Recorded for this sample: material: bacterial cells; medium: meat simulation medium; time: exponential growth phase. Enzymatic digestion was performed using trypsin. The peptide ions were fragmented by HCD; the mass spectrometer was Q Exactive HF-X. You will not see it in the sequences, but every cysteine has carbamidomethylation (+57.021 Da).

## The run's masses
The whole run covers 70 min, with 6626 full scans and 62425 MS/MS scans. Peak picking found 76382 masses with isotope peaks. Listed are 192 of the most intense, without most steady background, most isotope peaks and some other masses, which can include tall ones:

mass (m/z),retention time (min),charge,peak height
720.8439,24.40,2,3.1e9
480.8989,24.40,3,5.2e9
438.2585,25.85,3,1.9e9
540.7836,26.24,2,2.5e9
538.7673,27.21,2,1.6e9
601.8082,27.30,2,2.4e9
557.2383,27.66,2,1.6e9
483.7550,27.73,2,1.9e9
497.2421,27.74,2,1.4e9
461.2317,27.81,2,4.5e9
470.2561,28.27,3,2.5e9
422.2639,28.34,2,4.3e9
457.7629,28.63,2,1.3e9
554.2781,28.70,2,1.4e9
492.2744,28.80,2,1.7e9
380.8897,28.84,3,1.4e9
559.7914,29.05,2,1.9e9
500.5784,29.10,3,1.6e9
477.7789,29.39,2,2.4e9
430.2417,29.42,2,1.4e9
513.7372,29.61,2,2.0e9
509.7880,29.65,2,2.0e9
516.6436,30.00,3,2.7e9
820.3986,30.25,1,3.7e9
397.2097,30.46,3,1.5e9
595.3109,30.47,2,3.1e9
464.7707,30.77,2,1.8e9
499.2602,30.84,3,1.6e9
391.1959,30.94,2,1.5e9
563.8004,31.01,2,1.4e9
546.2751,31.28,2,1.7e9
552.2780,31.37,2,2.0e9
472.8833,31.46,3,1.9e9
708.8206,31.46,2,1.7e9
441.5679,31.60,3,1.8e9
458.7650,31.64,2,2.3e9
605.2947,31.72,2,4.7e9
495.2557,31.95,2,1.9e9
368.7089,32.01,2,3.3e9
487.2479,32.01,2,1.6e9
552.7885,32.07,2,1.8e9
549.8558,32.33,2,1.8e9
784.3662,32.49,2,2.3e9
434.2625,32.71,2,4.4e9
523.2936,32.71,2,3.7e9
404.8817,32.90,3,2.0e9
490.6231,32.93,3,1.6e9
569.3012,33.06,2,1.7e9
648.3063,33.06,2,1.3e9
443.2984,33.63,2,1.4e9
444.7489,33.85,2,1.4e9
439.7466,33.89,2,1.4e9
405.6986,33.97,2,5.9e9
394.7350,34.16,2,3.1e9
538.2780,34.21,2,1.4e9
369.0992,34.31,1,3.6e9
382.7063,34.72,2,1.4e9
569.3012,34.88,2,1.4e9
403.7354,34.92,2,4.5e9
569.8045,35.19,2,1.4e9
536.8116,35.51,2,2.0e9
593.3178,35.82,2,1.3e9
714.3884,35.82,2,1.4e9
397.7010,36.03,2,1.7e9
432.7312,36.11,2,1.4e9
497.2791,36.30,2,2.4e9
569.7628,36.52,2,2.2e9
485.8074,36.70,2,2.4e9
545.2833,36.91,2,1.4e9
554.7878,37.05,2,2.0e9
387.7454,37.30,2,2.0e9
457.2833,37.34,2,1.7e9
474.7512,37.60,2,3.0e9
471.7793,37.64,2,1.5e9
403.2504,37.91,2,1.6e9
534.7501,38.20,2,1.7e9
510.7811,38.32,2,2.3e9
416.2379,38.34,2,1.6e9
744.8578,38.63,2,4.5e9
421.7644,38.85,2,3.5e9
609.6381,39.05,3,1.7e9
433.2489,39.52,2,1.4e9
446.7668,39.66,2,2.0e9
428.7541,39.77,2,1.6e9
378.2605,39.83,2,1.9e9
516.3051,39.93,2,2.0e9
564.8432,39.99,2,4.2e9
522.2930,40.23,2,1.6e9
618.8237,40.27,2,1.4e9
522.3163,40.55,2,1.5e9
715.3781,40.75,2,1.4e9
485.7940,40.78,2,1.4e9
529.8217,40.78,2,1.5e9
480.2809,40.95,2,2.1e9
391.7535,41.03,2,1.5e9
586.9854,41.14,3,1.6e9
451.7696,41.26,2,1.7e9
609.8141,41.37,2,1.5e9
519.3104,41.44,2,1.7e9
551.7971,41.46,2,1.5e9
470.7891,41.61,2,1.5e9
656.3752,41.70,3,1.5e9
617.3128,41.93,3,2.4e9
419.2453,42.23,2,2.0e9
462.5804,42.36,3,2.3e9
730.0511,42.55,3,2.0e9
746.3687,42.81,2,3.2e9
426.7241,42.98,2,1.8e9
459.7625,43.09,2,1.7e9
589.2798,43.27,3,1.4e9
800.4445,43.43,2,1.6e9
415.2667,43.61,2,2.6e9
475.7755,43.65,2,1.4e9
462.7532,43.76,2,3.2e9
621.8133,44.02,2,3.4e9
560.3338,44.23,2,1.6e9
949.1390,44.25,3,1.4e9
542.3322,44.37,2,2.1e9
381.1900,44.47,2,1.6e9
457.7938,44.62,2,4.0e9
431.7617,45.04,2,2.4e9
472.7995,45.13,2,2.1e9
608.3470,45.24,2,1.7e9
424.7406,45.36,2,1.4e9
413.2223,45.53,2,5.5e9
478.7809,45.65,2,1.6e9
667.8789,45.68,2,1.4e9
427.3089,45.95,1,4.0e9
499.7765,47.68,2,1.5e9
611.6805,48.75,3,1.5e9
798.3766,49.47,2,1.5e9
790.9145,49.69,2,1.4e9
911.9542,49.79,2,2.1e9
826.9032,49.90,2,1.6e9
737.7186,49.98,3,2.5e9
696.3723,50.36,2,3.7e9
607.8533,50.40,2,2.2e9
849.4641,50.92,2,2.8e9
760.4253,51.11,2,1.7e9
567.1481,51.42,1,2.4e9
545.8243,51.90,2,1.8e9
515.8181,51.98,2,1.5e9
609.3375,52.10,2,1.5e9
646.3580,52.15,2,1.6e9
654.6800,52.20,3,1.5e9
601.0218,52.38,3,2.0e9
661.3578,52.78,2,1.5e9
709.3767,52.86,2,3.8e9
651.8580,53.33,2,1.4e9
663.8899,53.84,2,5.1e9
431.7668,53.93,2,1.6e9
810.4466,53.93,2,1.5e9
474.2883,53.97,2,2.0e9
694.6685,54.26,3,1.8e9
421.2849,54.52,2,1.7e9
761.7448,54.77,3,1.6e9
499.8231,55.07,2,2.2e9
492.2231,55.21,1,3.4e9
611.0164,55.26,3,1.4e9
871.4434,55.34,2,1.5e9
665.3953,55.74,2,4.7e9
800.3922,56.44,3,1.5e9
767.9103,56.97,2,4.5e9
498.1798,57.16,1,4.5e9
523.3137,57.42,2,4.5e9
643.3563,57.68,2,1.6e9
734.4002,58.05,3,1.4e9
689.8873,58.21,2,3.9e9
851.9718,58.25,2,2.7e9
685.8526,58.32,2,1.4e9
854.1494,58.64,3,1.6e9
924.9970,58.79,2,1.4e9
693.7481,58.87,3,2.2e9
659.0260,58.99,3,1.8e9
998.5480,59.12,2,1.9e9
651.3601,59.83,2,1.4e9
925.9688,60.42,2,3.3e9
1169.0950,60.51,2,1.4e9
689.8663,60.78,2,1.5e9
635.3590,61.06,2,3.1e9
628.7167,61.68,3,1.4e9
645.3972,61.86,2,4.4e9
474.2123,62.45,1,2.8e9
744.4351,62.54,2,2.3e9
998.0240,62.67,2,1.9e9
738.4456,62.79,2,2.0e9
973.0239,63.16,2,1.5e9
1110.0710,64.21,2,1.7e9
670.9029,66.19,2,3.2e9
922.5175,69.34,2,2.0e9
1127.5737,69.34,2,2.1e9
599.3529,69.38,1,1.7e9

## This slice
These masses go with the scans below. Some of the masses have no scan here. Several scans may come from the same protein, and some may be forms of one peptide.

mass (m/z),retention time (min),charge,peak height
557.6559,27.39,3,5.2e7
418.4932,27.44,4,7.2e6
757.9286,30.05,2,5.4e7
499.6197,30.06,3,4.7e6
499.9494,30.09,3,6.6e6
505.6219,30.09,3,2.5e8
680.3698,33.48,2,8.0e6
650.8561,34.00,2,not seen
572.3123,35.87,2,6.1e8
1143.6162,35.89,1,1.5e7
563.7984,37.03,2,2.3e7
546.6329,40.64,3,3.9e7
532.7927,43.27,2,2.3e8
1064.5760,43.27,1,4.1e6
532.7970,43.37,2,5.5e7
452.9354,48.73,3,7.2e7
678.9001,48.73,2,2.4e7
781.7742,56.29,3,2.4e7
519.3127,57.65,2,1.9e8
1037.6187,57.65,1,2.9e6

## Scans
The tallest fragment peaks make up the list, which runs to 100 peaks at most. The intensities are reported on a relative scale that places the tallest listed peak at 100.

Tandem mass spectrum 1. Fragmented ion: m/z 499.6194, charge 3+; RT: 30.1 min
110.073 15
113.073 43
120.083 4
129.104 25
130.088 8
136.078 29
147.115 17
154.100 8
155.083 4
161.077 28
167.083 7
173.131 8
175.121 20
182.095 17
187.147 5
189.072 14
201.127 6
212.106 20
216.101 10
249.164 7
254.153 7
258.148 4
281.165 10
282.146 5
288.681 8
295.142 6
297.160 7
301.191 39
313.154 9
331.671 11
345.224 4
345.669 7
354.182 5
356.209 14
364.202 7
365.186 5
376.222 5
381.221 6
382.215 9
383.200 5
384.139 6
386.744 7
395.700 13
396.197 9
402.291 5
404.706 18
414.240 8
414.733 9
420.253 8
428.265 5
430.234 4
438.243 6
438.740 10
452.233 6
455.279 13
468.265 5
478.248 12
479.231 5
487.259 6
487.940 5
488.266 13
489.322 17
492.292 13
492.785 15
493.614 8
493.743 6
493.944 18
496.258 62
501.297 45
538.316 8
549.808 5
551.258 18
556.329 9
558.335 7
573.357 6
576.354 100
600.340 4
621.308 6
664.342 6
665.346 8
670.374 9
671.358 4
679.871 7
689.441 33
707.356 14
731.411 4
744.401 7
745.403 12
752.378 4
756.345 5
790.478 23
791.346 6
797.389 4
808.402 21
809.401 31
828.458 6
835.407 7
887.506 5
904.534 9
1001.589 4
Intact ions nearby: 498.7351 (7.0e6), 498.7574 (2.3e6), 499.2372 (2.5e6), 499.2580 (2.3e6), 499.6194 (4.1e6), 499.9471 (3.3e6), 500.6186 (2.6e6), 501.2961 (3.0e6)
Possible sequences:
#1 QAVT[Dehydrated]NPNTISSVKR 0.85
Protein: Chaperone protein DnaK (dnaK, A0AAW9JWT8)
Annotated peaks: 173.131: internal-IS-CO, 175.121: y(1), 182.095: b(2)-H2O, 201.127: internal-IS, 212.106: internal-NP, 216.101: internal-NT, 254.153: internal-AVT[Dehydrated], 281.165: b(3)-H2O, 282.146: b(3)-NH3, 288.681: y(5)++, 295.142: internal-T[Dehydrated]NP, 297.160: internal-VT[Dehydrated]N, 313.154: internal-PNT, 345.224: y(6)++, 364.202: b(4)-H2O, 365.186: b(4)-NH3, 382.215: b(4), 386.744: y(7)-H2O++, 402.291: y(3), 468.265: a(5), 478.248: b(5)-H2O, 479.231: b(5)-NH3, 489.322: y(4), 492.292: y(9)-H2O++, 492.785: y(9)-NH3++, 493.614: prec-H2O+++, 493.944: prec-NH3+++, 496.258: b(5), 501.297: y(9)++, 549.808: y(10)-NH3++, 576.354: y(5), 689.441: y(6), 707.356: b(7), 808.402: b(8), 887.506: y(8)-NH3, 904.534: y(8), 1001.589: y(9)

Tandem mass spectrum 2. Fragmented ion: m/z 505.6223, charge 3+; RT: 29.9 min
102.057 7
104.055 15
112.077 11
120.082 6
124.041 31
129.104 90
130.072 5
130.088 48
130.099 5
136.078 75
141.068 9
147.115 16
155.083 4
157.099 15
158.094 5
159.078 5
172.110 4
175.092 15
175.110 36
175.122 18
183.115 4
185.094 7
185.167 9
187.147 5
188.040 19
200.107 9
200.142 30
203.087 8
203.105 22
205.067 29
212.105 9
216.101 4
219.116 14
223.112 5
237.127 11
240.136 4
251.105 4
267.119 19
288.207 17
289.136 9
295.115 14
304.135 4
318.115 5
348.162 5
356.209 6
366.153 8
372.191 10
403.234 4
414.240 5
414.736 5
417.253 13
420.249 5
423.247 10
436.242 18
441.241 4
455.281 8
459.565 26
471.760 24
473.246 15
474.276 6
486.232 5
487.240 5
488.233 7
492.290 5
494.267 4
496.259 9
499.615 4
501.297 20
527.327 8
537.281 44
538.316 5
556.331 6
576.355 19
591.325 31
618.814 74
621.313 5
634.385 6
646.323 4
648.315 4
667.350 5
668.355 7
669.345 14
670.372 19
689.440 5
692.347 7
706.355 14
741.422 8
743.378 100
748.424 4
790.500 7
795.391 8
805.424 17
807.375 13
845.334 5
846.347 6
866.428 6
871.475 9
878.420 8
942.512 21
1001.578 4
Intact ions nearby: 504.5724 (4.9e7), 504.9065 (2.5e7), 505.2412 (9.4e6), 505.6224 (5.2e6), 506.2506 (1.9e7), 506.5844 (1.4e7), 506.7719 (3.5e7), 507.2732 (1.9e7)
Possible sequences:
#1 RQAVTNPNTISSVK 0.90
Protein: Chaperone protein DnaK (dnaK, A0AAW9JWT8)
Annotated peaks: 129.104: y(1)-H2O, 130.088: y(1)-NH3, 147.115: y(1), 356.209: b(3), 414.240: y(8)-H2O++, 414.736: y(8)-NH3++, 420.249: y(4), 423.247: y(8)++, 441.241: b(8)++, 455.281: b(4), 471.760: y(9)-NH3++, 499.615: prec-H2O+++, 538.316: b(5)-H2O, 556.331: b(5), 634.385: y(6), 670.372: b(6), 748.424: y(7), 942.512: y(9)-NH3
Further peaks fit a co-eluting peptide: MADAM[Oxidation]IEGR/2 at m/z 505.23, with 175.122: y(1), 203.087: b(2), 318.115: b(3), 474.276: y(4), 621.313: y(5), 692.347: y(6), 807.375: y(7), 878.420: y(8)

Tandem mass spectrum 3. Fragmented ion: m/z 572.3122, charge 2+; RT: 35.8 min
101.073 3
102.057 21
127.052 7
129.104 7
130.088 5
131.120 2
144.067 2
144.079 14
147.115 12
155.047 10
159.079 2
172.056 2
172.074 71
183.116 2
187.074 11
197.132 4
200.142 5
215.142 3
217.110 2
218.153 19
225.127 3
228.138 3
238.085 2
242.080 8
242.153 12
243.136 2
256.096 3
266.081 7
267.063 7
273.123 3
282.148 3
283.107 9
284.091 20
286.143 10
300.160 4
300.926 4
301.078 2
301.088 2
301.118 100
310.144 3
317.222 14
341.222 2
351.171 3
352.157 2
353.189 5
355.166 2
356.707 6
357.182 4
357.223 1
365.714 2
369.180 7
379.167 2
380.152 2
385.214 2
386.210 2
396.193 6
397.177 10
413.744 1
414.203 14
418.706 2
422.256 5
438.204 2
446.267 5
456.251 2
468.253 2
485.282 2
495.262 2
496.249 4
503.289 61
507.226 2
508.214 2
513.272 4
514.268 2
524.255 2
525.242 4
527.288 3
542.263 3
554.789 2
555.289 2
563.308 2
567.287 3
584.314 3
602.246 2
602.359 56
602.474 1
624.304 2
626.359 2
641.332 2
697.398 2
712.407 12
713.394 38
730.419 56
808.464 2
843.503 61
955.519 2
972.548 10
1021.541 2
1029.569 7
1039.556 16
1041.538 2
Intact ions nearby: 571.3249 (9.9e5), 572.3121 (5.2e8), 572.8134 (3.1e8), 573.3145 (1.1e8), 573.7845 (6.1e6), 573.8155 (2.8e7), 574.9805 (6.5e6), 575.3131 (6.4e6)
Possible sequences:
#1 NGEIQVGEVAK 0.99
Protein: Chaperone protein DnaK (dnaK, A0AAW9JWT8)
Annotated peaks: 101.073: Q immonium, 102.057: E immonium, 129.104: y(1)-H2O, 130.088: y(1)-NH3, 144.079: a(2), 147.115: y(1), 155.047: b(2)-NH3, 159.079: internal-GE-CO, 172.074: b(2), 187.074: internal-GE, 200.142: y(2)-H2O, 215.142: internal-EI-CO, 218.153: y(2), 225.127: internal-EI-H2O, 228.138: internal-QV, 242.153: internal-IQ, 243.136: internal-EI, 273.123: a(3), 282.148: internal-GEI-H2O, 283.107: b(3)-H2O, 284.091: b(3)-NH3, 286.143: internal-VGE, 300.160: internal-GEI, 301.118: b(3), 317.222: y(3), 341.222: internal-IQV, 356.707: y(7)-H2O++, 357.182: internal-GEVA, 365.714: y(7)++, 385.214: internal-VGEV, 386.210: a(4), 396.193: b(4)-H2O, 397.177: b(4)-NH3, 413.744: y(8)-NH3++, 414.203: b(4), 422.256: y(8)++, 446.267: y(4), 485.282: y(5)-H2O, 503.289: y(5), 514.268: a(5), 524.255: b(5)-H2O, 525.242: b(5)-NH3, 542.263: b(5), 563.308: prec-H2O++, 602.359: y(6), 624.304: b(6)-NH3, 641.332: b(6), 712.407: y(7)-H2O, 713.394: y(7)-NH3, 730.419: y(7), 843.503: y(8), 955.519: y(9)-NH3, 972.548: y(9), 1029.569: y(10)

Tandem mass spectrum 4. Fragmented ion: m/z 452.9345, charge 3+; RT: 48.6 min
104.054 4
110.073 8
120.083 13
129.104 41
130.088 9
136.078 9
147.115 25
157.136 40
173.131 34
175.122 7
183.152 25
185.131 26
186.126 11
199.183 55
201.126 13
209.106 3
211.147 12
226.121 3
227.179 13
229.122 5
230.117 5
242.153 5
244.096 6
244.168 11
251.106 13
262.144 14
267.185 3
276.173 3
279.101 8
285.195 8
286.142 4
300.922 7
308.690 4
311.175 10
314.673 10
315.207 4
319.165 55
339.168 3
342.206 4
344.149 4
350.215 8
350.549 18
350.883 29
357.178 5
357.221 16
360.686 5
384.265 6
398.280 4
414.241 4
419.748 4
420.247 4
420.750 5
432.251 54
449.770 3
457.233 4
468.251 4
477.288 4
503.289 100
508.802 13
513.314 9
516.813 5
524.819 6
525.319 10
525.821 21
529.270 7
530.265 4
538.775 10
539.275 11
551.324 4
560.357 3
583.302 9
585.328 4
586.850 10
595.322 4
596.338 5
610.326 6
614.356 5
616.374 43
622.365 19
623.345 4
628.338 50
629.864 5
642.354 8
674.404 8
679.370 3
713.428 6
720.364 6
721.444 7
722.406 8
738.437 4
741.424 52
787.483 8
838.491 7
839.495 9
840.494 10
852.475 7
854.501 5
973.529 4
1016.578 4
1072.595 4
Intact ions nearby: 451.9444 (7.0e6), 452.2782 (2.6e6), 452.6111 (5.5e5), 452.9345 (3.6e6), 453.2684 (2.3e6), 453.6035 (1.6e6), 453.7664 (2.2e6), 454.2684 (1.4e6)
Possible sequences:
#1 VGKVEDILALGDK 0.99
Protein: Polyribonucleotide nucleotidyltransferase (pnp, A0AAW9JXG9)
Annotated peaks: 129.104: a(2), 130.088: y(1)-NH3, 147.115: y(1), 157.136: internal-LA-CO, 185.131: internal-LA, 186.126: internal-GK, 201.126: internal-VE-CO, 229.122: internal-VE, 242.153: internal-ALG, 262.144: y(2), 267.185: b(3)-H2O, 285.195: b(3), 286.142: internal-LGD, 308.690: y(6)++, 314.673: b(6)++, 319.165: y(3), 344.149: internal-VED, 357.178: internal-ALGD, 384.265: b(4), 414.241: y(4)-H2O, 432.251: y(4), 457.233: internal-VEDI, 503.289: y(5), 513.314: b(5), 610.326: b(6)-H2O, 616.374: y(6), 628.338: b(6), 713.428: a(7), 741.424: b(7), 854.501: b(8), 973.529: y(9), 1072.595: y(10)
Further peaks fit a co-eluting peptide: IIDYMVAEFKK/3 at m/z 452.92, with 227.179: b(2), 342.206: b(3), 551.324: y(4), 622.365: y(5), 852.475: y(7)

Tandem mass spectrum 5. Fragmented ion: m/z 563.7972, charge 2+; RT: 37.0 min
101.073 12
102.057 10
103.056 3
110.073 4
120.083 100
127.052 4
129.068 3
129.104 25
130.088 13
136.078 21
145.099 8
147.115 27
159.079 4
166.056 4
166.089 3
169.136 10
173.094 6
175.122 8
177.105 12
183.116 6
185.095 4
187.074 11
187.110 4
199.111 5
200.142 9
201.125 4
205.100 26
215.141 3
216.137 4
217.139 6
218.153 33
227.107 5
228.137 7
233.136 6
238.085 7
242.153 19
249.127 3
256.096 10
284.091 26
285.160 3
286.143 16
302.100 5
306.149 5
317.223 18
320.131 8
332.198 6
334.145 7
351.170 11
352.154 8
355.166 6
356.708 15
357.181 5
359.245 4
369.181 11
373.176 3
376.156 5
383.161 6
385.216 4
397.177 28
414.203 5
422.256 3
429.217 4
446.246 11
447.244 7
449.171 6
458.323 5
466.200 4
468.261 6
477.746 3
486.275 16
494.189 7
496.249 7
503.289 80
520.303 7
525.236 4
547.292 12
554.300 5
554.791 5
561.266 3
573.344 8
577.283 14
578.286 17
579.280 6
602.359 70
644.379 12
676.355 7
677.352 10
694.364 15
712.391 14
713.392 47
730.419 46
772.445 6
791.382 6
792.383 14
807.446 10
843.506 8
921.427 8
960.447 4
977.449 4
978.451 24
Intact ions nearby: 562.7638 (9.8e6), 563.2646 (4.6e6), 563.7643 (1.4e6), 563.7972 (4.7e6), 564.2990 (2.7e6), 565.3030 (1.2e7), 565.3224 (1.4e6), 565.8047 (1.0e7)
Against scan 3, this peptide measures about 17.03 Da lighter. Shared peaks include that scan's y(1), y(2), y(3), y(5), y(6), y(7), y(8) and y(8)++. Moved by the same mass: that scan's b(3) to 284.091, b(4) to 397.177, b(5) to 525.236.
Possible sequences:
#1 N[Ammonia-loss]GEIQVGEVAK 0.70
Protein: Chaperone protein DnaK (dnaK, A0AAW9JWT8), if the peptide is right
Annotated peaks: 101.073: Q immonium, 102.057: E immonium, 127.052: a(2), 129.104: y(1)-H2O, 130.088: y(1)-NH3, 147.115: y(1), 200.142: y(2)-H2O, 201.125: y(2)-NH3, 218.153: y(2), 256.096: a(3), 284.091: b(3), 285.160: internal-QVG, 286.143: internal-VGE, 317.223: y(3), 356.708: y(7)-H2O++, 357.181: internal-GEVA, 369.181: a(4), 385.216: internal-VGEV, 397.177: b(4), 414.203: internal-QVGE, 422.256: y(8)++, 503.289: y(5), 525.236: b(5), 554.791: prec-H2O++, 602.359: y(6), 713.392: y(7)-NH3, 730.419: y(7), 843.506: y(8)

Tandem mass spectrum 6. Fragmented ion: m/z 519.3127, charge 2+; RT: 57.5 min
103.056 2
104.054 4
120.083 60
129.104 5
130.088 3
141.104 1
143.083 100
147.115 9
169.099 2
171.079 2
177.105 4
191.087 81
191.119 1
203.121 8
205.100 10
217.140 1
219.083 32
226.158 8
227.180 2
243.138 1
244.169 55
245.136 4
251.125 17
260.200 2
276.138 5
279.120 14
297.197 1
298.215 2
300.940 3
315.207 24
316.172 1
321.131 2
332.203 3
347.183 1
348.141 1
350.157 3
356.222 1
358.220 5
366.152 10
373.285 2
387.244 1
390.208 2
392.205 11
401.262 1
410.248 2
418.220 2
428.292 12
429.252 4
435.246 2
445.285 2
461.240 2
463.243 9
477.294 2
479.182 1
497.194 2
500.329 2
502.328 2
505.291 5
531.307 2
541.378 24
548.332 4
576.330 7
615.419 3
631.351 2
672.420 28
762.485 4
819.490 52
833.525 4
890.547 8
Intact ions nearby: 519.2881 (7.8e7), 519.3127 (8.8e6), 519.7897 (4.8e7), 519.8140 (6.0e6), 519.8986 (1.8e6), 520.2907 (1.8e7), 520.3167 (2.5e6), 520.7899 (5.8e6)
Possible sequences:
#1 FGAFIEIIK 0.99
Protein: Polyribonucleotide nucleotidyltransferase (pnp, A0AAW9JXG9)
Annotated peaks: 120.083: F immonium, 129.104: y(1)-H2O, 130.088: y(1)-NH3, 147.115: y(1), 177.105: a(2), 205.100: b(2), 260.200: y(2), 276.138: b(3), 373.285: y(3), 502.328: y(4), 615.419: y(5), 762.485: y(6), 833.525: y(7), 890.547: y(8)
Further peaks fit a co-eluting peptide: SMFMLLAPK/2 at m/z 519.29, with 219.083: b(2), 244.169: y(2), 315.207: y(3), 366.152: b(3), 428.292: y(4), 497.194: b(4), 541.378: y(5), 672.420: y(6), 819.490: y(7)

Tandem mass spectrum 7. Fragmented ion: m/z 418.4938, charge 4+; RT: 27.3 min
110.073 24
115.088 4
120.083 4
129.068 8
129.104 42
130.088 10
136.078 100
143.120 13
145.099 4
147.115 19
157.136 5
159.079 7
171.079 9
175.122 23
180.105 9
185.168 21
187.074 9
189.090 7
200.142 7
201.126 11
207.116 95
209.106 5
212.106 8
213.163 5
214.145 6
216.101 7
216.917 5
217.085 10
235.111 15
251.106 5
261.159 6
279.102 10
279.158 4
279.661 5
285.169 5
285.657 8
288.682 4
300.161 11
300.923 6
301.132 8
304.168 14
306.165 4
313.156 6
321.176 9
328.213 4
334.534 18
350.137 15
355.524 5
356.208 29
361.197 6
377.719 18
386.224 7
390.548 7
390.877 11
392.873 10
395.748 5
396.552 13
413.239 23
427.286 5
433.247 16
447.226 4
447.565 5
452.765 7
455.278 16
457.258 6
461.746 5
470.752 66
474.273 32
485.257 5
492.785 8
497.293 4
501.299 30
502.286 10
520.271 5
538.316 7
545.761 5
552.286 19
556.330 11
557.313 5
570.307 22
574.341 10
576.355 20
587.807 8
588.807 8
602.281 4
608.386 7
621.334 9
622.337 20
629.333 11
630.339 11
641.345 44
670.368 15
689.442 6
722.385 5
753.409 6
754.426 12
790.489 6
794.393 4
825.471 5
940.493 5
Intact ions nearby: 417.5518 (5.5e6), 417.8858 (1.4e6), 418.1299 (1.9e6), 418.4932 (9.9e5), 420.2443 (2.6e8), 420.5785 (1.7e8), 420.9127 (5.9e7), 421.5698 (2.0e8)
Relative to scan 2, the neutral mass is about 156.10 Da heavier. Shared peaks include that scan's b(3), b(4), b(5) and b(6). Moved by the same mass, divided by the ion's charge: scan 2's y(4) to 576.355 (y(5) here), y(6) to 790.489 (y(7) here), y(8)++ to 501.299 (y(9)++ here).
Possible sequences:
#1 RQAVTNPNTISSVKR 0.99
Protein: Chaperone protein DnaK (dnaK, A0AAW9JWT8)
Annotated peaks: 175.122: y(1), 285.169: b(2), 288.682: y(5)++, 328.213: a(3), 334.534: y(9)+++, 356.208: b(3), 395.748: y(7)++, 427.286: a(4), 452.765: y(8)++, 455.278: b(4), 492.785: y(9)-NH3++, 501.299: y(9)++, 538.316: b(5)-H2O, 556.330: b(5), 576.355: y(5), 670.368: b(6), 689.442: y(6), 790.489: y(7)

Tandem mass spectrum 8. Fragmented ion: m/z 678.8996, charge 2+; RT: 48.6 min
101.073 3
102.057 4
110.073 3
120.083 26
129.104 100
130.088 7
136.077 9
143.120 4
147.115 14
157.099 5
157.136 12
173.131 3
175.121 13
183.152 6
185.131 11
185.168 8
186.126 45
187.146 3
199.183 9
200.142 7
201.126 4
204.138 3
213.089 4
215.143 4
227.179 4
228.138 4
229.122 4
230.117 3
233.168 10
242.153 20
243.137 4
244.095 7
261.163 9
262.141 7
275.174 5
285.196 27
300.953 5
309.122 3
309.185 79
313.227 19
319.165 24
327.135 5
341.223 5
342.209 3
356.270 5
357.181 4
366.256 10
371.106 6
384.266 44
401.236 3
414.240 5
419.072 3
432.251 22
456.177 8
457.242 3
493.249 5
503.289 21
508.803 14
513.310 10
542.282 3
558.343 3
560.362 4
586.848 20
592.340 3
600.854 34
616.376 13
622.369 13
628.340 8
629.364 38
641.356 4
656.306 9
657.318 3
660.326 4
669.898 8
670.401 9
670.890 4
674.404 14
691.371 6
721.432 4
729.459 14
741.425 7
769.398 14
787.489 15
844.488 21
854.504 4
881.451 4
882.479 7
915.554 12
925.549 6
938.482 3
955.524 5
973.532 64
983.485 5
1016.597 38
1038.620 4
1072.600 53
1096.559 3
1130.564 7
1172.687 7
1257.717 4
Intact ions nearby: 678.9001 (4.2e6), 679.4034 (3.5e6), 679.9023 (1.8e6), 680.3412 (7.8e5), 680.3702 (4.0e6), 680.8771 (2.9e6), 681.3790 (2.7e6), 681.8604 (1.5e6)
The same neutral mass as scan 4, at another charge and at about the same time. Recurring here: that scan's y(1), y(2), y(3), y(4), y(5), y(6), y(9) and y(10).
Possible sequences:
#1 VGKVEDILALGDK 0.99
Protein: Polyribonucleotide nucleotidyltransferase (pnp, A0AAW9JXG9)
Annotated peaks: 102.057: E immonium, 129.104: a(2), 130.088: y(1)-NH3, 147.115: y(1), 157.099: b(2), 157.136: internal-LA-CO, 185.131: internal-LA, 186.126: internal-GK, 199.183: internal-IL-CO, 201.126: internal-VE-CO, 227.179: internal-IL, 229.122: internal-VE, 242.153: internal-ALG, 262.141: y(2), 285.196: b(3), 319.165: y(3), 342.209: internal-DIL, 356.270: a(4), 357.181: internal-ALGD, 366.256: b(4)-H2O, 384.266: b(4), 414.240: y(4)-H2O, 432.251: y(4), 503.289: y(5), 513.310: b(5), 592.340: y(11)-NH3++, 600.854: y(11)++, 616.376: y(6), 628.340: b(6), 629.364: y(12)++, 669.898: prec-H2O++, 670.401: prec-H2O++ isotope, 729.459: y(7), 741.425: b(7), 844.488: y(8), 854.504: b(8), 925.549: b(9), 955.524: y(9)-H2O, 973.532: y(9), 1072.600: y(10), 1257.717: y(12)

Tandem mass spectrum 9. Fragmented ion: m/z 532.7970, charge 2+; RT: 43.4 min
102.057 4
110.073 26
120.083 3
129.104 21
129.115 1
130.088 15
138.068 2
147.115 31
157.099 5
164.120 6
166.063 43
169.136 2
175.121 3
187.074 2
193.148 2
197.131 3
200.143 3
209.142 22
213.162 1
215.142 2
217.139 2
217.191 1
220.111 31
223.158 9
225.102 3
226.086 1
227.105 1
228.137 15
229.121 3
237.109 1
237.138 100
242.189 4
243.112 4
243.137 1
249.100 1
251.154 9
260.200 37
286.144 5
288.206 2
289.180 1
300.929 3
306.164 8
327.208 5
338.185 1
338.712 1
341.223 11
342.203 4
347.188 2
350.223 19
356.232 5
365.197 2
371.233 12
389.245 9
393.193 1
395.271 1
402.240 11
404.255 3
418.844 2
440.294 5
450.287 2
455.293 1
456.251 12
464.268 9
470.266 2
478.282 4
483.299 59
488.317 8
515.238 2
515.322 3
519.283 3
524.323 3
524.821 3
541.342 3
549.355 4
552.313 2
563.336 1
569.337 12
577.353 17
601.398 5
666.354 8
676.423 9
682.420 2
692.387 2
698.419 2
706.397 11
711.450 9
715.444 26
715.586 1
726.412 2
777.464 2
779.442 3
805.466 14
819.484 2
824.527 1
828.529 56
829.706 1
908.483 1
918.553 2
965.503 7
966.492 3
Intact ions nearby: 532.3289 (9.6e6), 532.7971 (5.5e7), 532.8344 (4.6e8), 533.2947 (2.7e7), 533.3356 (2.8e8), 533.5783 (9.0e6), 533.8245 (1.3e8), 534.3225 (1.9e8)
Possible sequences:
#1 VGEIFDGTVK 0.90
Protein: Polyribonucleotide nucleotidyltransferase (pnp, A0AAW9JXG9)
Annotated peaks: 102.057: E immonium, 120.083: F immonium, 129.104: a(2), 130.088: y(1)-NH3, 147.115: y(1), 157.099: b(2), 286.144: b(3), 404.255: y(4), 519.283: y(5), 666.354: y(6), 779.442: y(7), 908.483: y(8), 965.503: y(9)
Further peaks fit a co-eluting peptide: VHINIVEIK/2 at m/z 532.83, with 237.138: b(2), 260.200: y(2), 350.223: b(3), 389.245: y(3), 464.268: b(4), 488.317: y(4), 577.353: b(5), 601.398: y(5), 676.423: b(6), 715.444: y(6), 805.466: b(7), 828.529: y(7), 918.553: b(8)

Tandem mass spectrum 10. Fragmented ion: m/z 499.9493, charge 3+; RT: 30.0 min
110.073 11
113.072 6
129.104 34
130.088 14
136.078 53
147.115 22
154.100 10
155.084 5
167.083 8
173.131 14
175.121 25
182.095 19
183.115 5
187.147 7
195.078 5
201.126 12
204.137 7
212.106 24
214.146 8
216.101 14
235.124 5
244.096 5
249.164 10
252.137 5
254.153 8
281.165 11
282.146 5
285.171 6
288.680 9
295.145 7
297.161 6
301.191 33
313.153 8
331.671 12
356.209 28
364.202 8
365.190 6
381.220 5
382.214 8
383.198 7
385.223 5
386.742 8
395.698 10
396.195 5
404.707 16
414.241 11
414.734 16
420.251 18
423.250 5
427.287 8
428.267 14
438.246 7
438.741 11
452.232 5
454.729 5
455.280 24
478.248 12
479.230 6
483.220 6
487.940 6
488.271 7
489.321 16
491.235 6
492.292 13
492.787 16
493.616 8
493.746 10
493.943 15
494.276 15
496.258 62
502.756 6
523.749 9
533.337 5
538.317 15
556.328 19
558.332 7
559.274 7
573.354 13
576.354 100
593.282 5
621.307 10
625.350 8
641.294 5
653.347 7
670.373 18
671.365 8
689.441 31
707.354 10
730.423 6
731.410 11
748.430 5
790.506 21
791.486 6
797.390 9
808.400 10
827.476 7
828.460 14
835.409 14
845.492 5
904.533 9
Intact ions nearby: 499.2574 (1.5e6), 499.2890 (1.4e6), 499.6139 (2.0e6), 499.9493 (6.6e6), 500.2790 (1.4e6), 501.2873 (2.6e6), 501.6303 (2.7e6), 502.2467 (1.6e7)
Relative to scan 1, the neutral mass is about 0.99 Da heavier. The peaks in common include that scan's y(1), y(4), y(5), y(5)++, y(6) and y(8). Moved by the same mass: scan 1's b(4) to 383.198.
Possible sequences:
#1 [Gln->pyro-Glu]-QAVTNPNTISSVKR 0.90
Protein: Chaperone protein DnaK (dnaK, A0AAW9JWT8)
Annotated peaks: 155.084: a(2), 175.121: y(1), 254.153: a(3), 282.146: b(3), 288.680: y(5)++, 295.145: internal-TNP-H2O, 313.153: internal-TNP, 365.190: b(4)-H2O, 383.198: b(4), 386.742: y(7)-H2O++, 479.230: b(5)-H2O, 489.321: y(4), 492.292: y(9)-H2O++, 492.787: y(9)-NH3++, 493.943: prec-H2O+++, 494.276: prec-H2O+++ isotope, 576.354: y(5), 653.347: b(13)-H2O++, 689.441: y(6), 904.533: y(8)

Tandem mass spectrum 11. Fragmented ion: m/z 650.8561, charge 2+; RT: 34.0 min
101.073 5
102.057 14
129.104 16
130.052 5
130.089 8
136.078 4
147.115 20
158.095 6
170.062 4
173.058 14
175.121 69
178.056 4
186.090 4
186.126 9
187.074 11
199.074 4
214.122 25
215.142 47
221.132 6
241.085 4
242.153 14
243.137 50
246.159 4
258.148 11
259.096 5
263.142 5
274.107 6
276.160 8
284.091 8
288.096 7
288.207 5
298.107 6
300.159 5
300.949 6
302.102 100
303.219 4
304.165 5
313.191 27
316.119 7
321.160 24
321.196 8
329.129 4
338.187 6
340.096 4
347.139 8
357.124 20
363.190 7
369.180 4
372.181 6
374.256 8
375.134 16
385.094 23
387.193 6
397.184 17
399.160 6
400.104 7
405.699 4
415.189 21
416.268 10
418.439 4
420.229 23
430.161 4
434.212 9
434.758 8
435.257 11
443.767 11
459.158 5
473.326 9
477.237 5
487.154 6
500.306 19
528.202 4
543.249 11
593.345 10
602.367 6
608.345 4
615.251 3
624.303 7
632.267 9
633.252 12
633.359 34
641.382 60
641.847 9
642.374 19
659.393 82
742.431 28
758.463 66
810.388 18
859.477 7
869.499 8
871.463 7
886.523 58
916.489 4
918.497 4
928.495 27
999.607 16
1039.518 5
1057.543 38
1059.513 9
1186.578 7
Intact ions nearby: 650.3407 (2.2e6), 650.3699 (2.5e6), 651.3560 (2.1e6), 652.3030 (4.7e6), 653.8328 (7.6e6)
Possible sequences:
#1 N[Deamidated]GEIQVGEVAKR 0.99
Protein: Chaperone protein DnaK (dnaK, A0AAW9JWT8)
Annotated peaks: 101.073: Q immonium, 102.057: E immonium, 158.095: y(1)-NH3, 173.058: b(2), 175.121: y(1), 187.074: internal-GE, 215.142: internal-EI-CO, 242.153: internal-IQ, 243.137: internal-EI, 274.107: a(3), 284.091: b(3)-H2O, 300.159: internal-GEI, 302.102: b(3), 303.219: y(2), 321.196: y(6)-H2O++, 374.256: y(3), 387.193: a(4), 415.189: b(4), 434.758: y(8)-H2O++, 443.767: y(8)++, 473.326: y(4), 500.306: y(9)++, 543.249: b(5), 593.345: y(11)++, 602.367: y(5), 624.303: b(6)-H2O, 641.382: y(6)-H2O, 641.847: prec-H2O++, 659.393: y(6), 758.463: y(7), 869.499: y(8)-NH3, 886.523: y(8), 999.607: y(9)

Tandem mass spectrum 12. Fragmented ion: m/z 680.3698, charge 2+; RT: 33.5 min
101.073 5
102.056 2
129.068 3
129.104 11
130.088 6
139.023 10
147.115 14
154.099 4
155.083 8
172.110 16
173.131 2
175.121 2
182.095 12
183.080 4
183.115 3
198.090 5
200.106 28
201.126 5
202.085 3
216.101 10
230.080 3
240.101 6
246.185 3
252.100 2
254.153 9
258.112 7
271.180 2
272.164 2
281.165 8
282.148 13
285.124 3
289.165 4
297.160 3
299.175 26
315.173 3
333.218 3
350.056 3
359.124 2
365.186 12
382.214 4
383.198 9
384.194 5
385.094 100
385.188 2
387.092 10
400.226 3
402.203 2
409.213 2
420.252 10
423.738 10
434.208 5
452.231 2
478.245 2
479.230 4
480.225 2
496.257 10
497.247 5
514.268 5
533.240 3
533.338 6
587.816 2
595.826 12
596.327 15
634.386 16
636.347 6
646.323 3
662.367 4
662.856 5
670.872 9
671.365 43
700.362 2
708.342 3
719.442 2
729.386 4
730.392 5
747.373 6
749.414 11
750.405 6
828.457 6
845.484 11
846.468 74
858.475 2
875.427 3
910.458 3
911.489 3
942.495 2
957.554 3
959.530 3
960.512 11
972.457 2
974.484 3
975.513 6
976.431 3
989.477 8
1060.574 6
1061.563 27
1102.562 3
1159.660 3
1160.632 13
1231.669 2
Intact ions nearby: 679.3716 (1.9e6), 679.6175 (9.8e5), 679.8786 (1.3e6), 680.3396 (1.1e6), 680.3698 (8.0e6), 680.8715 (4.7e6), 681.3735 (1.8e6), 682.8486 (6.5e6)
Relative to scan 2, this peptide measures about 155.12 Da lighter. Shared peaks include scan 2's y(1), y(4) and y(6).
Possible sequences:
#1 QAVTNPN[Deamidated]TISSVK 0.99
Protein: Chaperone protein DnaK (dnaK, A0AAW9JWT8)
Annotated peaks: 101.073: a(1), 129.104: y(1)-H2O, 130.088: y(1)-NH3, 147.115: y(1), 172.110: a(2), 173.131: internal-VT-CO, 182.095: b(2)-H2O, 183.080: b(2)-NH3, 183.115: internal-VT-H2O, 198.090: internal-TN-H2O, 200.106: b(2), 201.126: internal-VT, 216.101: internal-TN, 246.185: y(2), 254.153: internal-AVT-H2O, 271.180: a(3), 272.164: internal-AVT, 281.165: b(3)-H2O, 282.148: b(3)-NH3, 297.160: internal-VTN-H2O, 299.175: b(3), 315.173: internal-VTN, 333.218: y(3), 382.214: b(4)-H2O, 383.198: b(4)-NH3, 400.226: b(4), 420.252: y(4), 423.738: y(8)++, 496.257: b(5)-H2O, 497.247: b(5)-NH3, 514.268: b(5), 533.338: y(5), 634.386: y(6), 671.365: prec-H2O++, 708.342: b(7)-H2O, 749.414: y(7), 828.457: y(8)-H2O, 846.468: y(8), 942.495: y(9)-H2O, 960.512: y(9), 1061.563: y(10), 1160.632: y(11), 1231.669: y(12)

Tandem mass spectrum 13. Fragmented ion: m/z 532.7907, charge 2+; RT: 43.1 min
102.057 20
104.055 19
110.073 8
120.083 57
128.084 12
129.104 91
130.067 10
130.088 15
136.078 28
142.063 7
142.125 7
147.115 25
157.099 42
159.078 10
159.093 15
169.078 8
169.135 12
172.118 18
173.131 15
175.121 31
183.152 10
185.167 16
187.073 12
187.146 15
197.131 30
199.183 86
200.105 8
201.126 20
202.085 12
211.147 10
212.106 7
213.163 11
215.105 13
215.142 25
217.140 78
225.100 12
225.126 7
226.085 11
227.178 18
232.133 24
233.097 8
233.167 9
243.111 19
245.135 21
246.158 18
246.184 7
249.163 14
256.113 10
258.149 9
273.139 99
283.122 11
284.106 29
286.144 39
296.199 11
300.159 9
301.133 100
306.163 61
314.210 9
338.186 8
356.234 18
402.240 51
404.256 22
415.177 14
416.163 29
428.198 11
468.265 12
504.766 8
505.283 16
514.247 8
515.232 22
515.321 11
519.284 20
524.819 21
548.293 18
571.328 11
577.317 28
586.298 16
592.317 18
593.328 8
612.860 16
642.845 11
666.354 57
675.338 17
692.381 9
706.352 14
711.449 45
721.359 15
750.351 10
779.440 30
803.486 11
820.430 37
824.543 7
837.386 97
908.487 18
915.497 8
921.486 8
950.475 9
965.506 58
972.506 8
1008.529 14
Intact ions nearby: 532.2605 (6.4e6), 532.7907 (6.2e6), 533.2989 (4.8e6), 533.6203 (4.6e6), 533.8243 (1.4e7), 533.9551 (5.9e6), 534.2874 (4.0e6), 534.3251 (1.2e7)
The same precursor as scan 9 and at about the same time. The peaks in common include scan 9's b(3), y(1), y(4), y(5), y(6), y(7), y(8) and y(9).
Possible sequences:
#1 VGEIFDGTVK 0.99
Protein: Polyribonucleotide nucleotidyltransferase (pnp, A0AAW9JXG9)
Annotated peaks: 102.057: E immonium, 120.083: F immonium, 129.104: a(2), 130.088: y(1)-NH3, 147.115: y(1), 157.099: b(2), 246.184: y(2), 258.149: a(3), 286.144: b(3), 300.159: internal-GEI, 404.256: y(4), 519.284: y(5), 666.354: y(6), 779.440: y(7), 908.487: y(8), 965.506: y(9)
Further peaks fit a co-eluting peptide: MIVESPNFK/2 at m/z 532.78, with 245.135: b(2), 505.283: y(4), 592.317: y(5), 721.359: y(6), 820.430: y(7)

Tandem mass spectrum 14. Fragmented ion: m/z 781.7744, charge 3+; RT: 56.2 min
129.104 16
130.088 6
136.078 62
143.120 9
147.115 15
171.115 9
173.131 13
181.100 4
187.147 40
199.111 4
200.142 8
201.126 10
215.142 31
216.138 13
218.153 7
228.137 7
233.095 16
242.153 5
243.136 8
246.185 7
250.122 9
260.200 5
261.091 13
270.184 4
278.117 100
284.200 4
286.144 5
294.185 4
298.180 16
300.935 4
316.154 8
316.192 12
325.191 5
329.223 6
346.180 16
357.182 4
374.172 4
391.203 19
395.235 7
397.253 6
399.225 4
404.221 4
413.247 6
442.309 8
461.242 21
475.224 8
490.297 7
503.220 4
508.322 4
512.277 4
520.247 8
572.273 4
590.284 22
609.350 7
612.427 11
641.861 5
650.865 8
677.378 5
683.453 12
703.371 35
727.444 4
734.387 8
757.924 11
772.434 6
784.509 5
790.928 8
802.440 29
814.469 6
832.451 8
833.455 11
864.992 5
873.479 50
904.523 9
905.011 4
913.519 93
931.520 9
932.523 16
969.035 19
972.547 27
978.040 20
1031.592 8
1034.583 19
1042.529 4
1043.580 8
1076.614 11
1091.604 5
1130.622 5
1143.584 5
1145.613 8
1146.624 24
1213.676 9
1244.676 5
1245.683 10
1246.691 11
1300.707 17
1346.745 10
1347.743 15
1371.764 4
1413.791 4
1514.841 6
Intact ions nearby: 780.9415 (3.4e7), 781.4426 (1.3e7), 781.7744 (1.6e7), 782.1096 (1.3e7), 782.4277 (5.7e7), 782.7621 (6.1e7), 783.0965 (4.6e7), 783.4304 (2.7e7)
Possible sequences:
#1 SKIIGIDLGTTNSAVAVLEGGEAK 0.99
Protein: Chaperone protein DnaK (dnaK, A0AAW9JWT8)
Annotated peaks: 129.104: y(1)-H2O, 130.088: y(1)-NH3, 147.115: y(1), 199.111: b(2)-NH3, 200.142: y(2)-H2O, 201.126: y(2)-NH3, 216.138: b(2), 218.153: y(2), 242.153: internal-AVA, 270.184: internal-VAV, 284.200: internal-IIG, 286.144: internal-GID, 329.223: b(3), 357.182: internal-LEGG, 374.172: internal-GTTN, 404.221: y(4), 413.247: internal-AVLE, 442.309: b(4), 461.242: y(5), 572.273: y(6)-H2O, 590.284: y(6), 641.861: b(13)-H2O++, 650.865: b(13)++, 677.378: b(14)-H2O++, 703.371: y(7), 727.444: b(7), 802.440: y(8), 873.479: y(9), 972.547: y(10), 1043.580: y(11), 1130.622: y(12), 1244.676: y(13), 1371.764: b(14)
Further peaks fit a co-eluting peptide: YNIEPTITISHYETPLNLVK/3 at m/z 782.43, with 246.185: y(2), 278.117: b(2), 391.203: b(3), 520.247: b(4), 683.453: y(6), 1076.614: y(9), 1213.676: y(10), 1300.707: y(11), 1413.791: y(12), 1514.841: y(13)

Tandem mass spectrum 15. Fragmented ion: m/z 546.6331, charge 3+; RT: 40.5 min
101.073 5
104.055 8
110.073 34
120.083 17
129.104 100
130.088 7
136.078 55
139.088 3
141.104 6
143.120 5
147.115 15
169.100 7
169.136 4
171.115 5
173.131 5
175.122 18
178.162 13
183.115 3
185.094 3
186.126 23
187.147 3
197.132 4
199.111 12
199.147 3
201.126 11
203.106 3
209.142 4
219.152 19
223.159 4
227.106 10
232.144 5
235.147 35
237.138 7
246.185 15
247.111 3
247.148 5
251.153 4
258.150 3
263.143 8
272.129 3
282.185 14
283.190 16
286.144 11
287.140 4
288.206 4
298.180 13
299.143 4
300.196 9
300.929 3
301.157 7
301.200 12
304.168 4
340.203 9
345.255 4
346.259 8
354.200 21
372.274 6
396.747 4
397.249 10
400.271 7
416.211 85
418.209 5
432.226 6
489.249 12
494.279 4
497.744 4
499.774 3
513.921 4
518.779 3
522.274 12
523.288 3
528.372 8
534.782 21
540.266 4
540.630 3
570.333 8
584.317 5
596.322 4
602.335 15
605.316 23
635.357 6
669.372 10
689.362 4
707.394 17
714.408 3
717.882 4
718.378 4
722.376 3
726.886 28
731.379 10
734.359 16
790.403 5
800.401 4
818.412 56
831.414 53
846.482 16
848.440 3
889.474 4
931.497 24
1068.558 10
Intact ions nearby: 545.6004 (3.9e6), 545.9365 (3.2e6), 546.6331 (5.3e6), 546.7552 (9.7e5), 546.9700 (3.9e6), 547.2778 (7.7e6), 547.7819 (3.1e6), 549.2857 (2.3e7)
Possible sequences:
#1 GKDGLVHISELANER 0.99
Protein: Polyribonucleotide nucleotidyltransferase (pnp, A0AAW9JXG9)
Annotated peaks: 110.073: H immonium, 169.100: b(2)-NH3, 175.122: y(1), 186.126: b(2), 286.144: internal-DGL, 287.140: y(2)-NH3, 301.157: b(3), 304.168: y(2), 354.200: b(7)++, 418.209: y(3), 489.249: y(4), 518.779: b(10)++, 534.782: y(9)++, 540.630: prec-H2O+++, 570.333: b(6), 584.317: y(10)++, 602.335: y(5), 669.372: y(12)++, 707.394: b(7), 717.882: y(13)-H2O++, 718.378: y(13)-NH3++, 726.886: y(13)++, 731.379: y(6), 800.401: y(7)-H2O, 818.412: y(7), 931.497: y(8), 1068.558: y(9)

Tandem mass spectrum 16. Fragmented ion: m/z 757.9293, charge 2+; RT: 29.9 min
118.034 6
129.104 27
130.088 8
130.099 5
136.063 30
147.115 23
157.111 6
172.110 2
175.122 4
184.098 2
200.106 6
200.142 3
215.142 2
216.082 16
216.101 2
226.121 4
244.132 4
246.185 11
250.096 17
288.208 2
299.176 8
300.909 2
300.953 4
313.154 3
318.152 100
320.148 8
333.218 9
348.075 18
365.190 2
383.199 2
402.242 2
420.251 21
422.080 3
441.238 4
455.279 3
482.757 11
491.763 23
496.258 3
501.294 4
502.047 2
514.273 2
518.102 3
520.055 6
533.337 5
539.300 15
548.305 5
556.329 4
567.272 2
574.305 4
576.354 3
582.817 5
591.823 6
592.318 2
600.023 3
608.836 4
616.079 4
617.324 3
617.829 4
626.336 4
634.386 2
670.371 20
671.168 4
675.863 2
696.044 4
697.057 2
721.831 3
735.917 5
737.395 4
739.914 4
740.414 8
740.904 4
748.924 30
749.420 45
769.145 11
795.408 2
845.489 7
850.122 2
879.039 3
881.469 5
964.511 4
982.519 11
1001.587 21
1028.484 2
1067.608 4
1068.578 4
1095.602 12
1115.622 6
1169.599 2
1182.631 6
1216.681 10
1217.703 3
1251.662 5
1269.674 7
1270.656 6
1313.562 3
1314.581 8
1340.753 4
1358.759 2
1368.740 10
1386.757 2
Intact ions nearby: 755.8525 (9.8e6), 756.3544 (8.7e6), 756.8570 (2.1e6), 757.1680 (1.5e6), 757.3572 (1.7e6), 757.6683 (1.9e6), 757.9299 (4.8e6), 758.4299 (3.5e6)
Same neutral mass as scan 2, in a different charge state and at about the same time. The peaks in common include scan 2's b(4), b(5), b(6), b(8)++, y(1), y(4) and y(6).
Possible sequences:
#1 RQAVTNPNTISSVK 0.99
Protein: Chaperone protein DnaK (dnaK, A0AAW9JWT8)
Annotated peaks: 129.104: y(1)-H2O, 130.088: y(1)-NH3, 147.115: y(1), 172.110: internal-QA-CO, 200.106: internal-QA, 215.142: internal-TI, 216.101: internal-TN, 246.185: y(2), 299.176: internal-QAV, 313.154: internal-TNP, 333.218: y(3), 402.242: y(4)-H2O, 420.251: y(4), 441.238: b(8)++, 455.279: b(4), 482.757: b(9)-H2O++, 491.763: b(9)++, 533.337: y(5), 539.300: b(5)-NH3, 548.305: b(10)++, 556.329: b(5), 582.817: b(11)-H2O++, 591.823: b(11)++, 626.336: b(12)-H2O++, 634.386: y(6), 670.371: b(6), 675.863: b(13)-H2O++, 748.924: prec-H2O++, 749.420: b(7)-H2O, 845.489: y(8), 881.469: b(8), 964.511: b(9)-H2O, 982.519: b(9), 1067.608: a(10), 1095.602: b(10), 1182.631: b(11), 1251.662: b(12)-H2O, 1269.674: b(12), 1340.753: a(13), 1358.759: y(13), 1368.740: b(13)

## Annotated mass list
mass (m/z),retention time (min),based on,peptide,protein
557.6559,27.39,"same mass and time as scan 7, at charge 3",RQAVTNPNTISSVKR,dnaK
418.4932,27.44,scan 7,RQAVTNPNTISSVKR,dnaK
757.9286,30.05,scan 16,RQAVTNPNTISSVK,dnaK
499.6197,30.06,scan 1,QAVT[Dehydrated]NPNTISSVKR,dnaK
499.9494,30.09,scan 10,[Gln->pyro-Glu]-QAVTNPNTISSVKR,dnaK
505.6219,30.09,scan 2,RQAVTNPNTISSVK,dnaK
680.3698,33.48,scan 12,QAVTNPN[Deamidated]TISSVK,dnaK
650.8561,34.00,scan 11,N[Deamidated]GEIQVGEVAKR,dnaK
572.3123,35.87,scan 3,NGEIQVGEVAK,dnaK
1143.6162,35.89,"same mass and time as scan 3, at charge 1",NGEIQVGEVAK,dnaK
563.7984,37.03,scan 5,N[Ammonia-loss]GEIQVGEVAK (uncertain),"dnaK, if the peptide is right"
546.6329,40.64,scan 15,GKDGLVHISELANER,pnp
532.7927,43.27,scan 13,VGEIFDGTVK,pnp
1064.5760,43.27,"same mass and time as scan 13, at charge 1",VGEIFDGTVK,pnp
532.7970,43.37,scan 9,VGEIFDGTVK,pnp
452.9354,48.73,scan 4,VGKVEDILALGDK,pnp
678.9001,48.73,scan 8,VGKVEDILALGDK,pnp
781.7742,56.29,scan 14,SKIIGIDLGTTNSAVAVLEGGEAK,dnaK
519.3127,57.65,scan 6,FGAFIEIIK,pnp
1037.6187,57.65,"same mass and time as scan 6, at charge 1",FGAFIEIIK,pnp

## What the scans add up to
- Scans 1, 2, 3, 7, 10, 11, 12, 14 and 16: 7 peptides of Chaperone protein DnaK (dnaK, A0AAW9JWT8). These scans cover residues 2-25 and 44-69 of its 610 residues. Scan 5 may belong here too.
- Scans 4, 6, 8, 9, 13 and 15: 4 peptides of Polyribonucleotide nucleotidyltransferase (pnp, A0AAW9JXG9). These scans cover residues 625-634 and 639-675 of its 704 residues.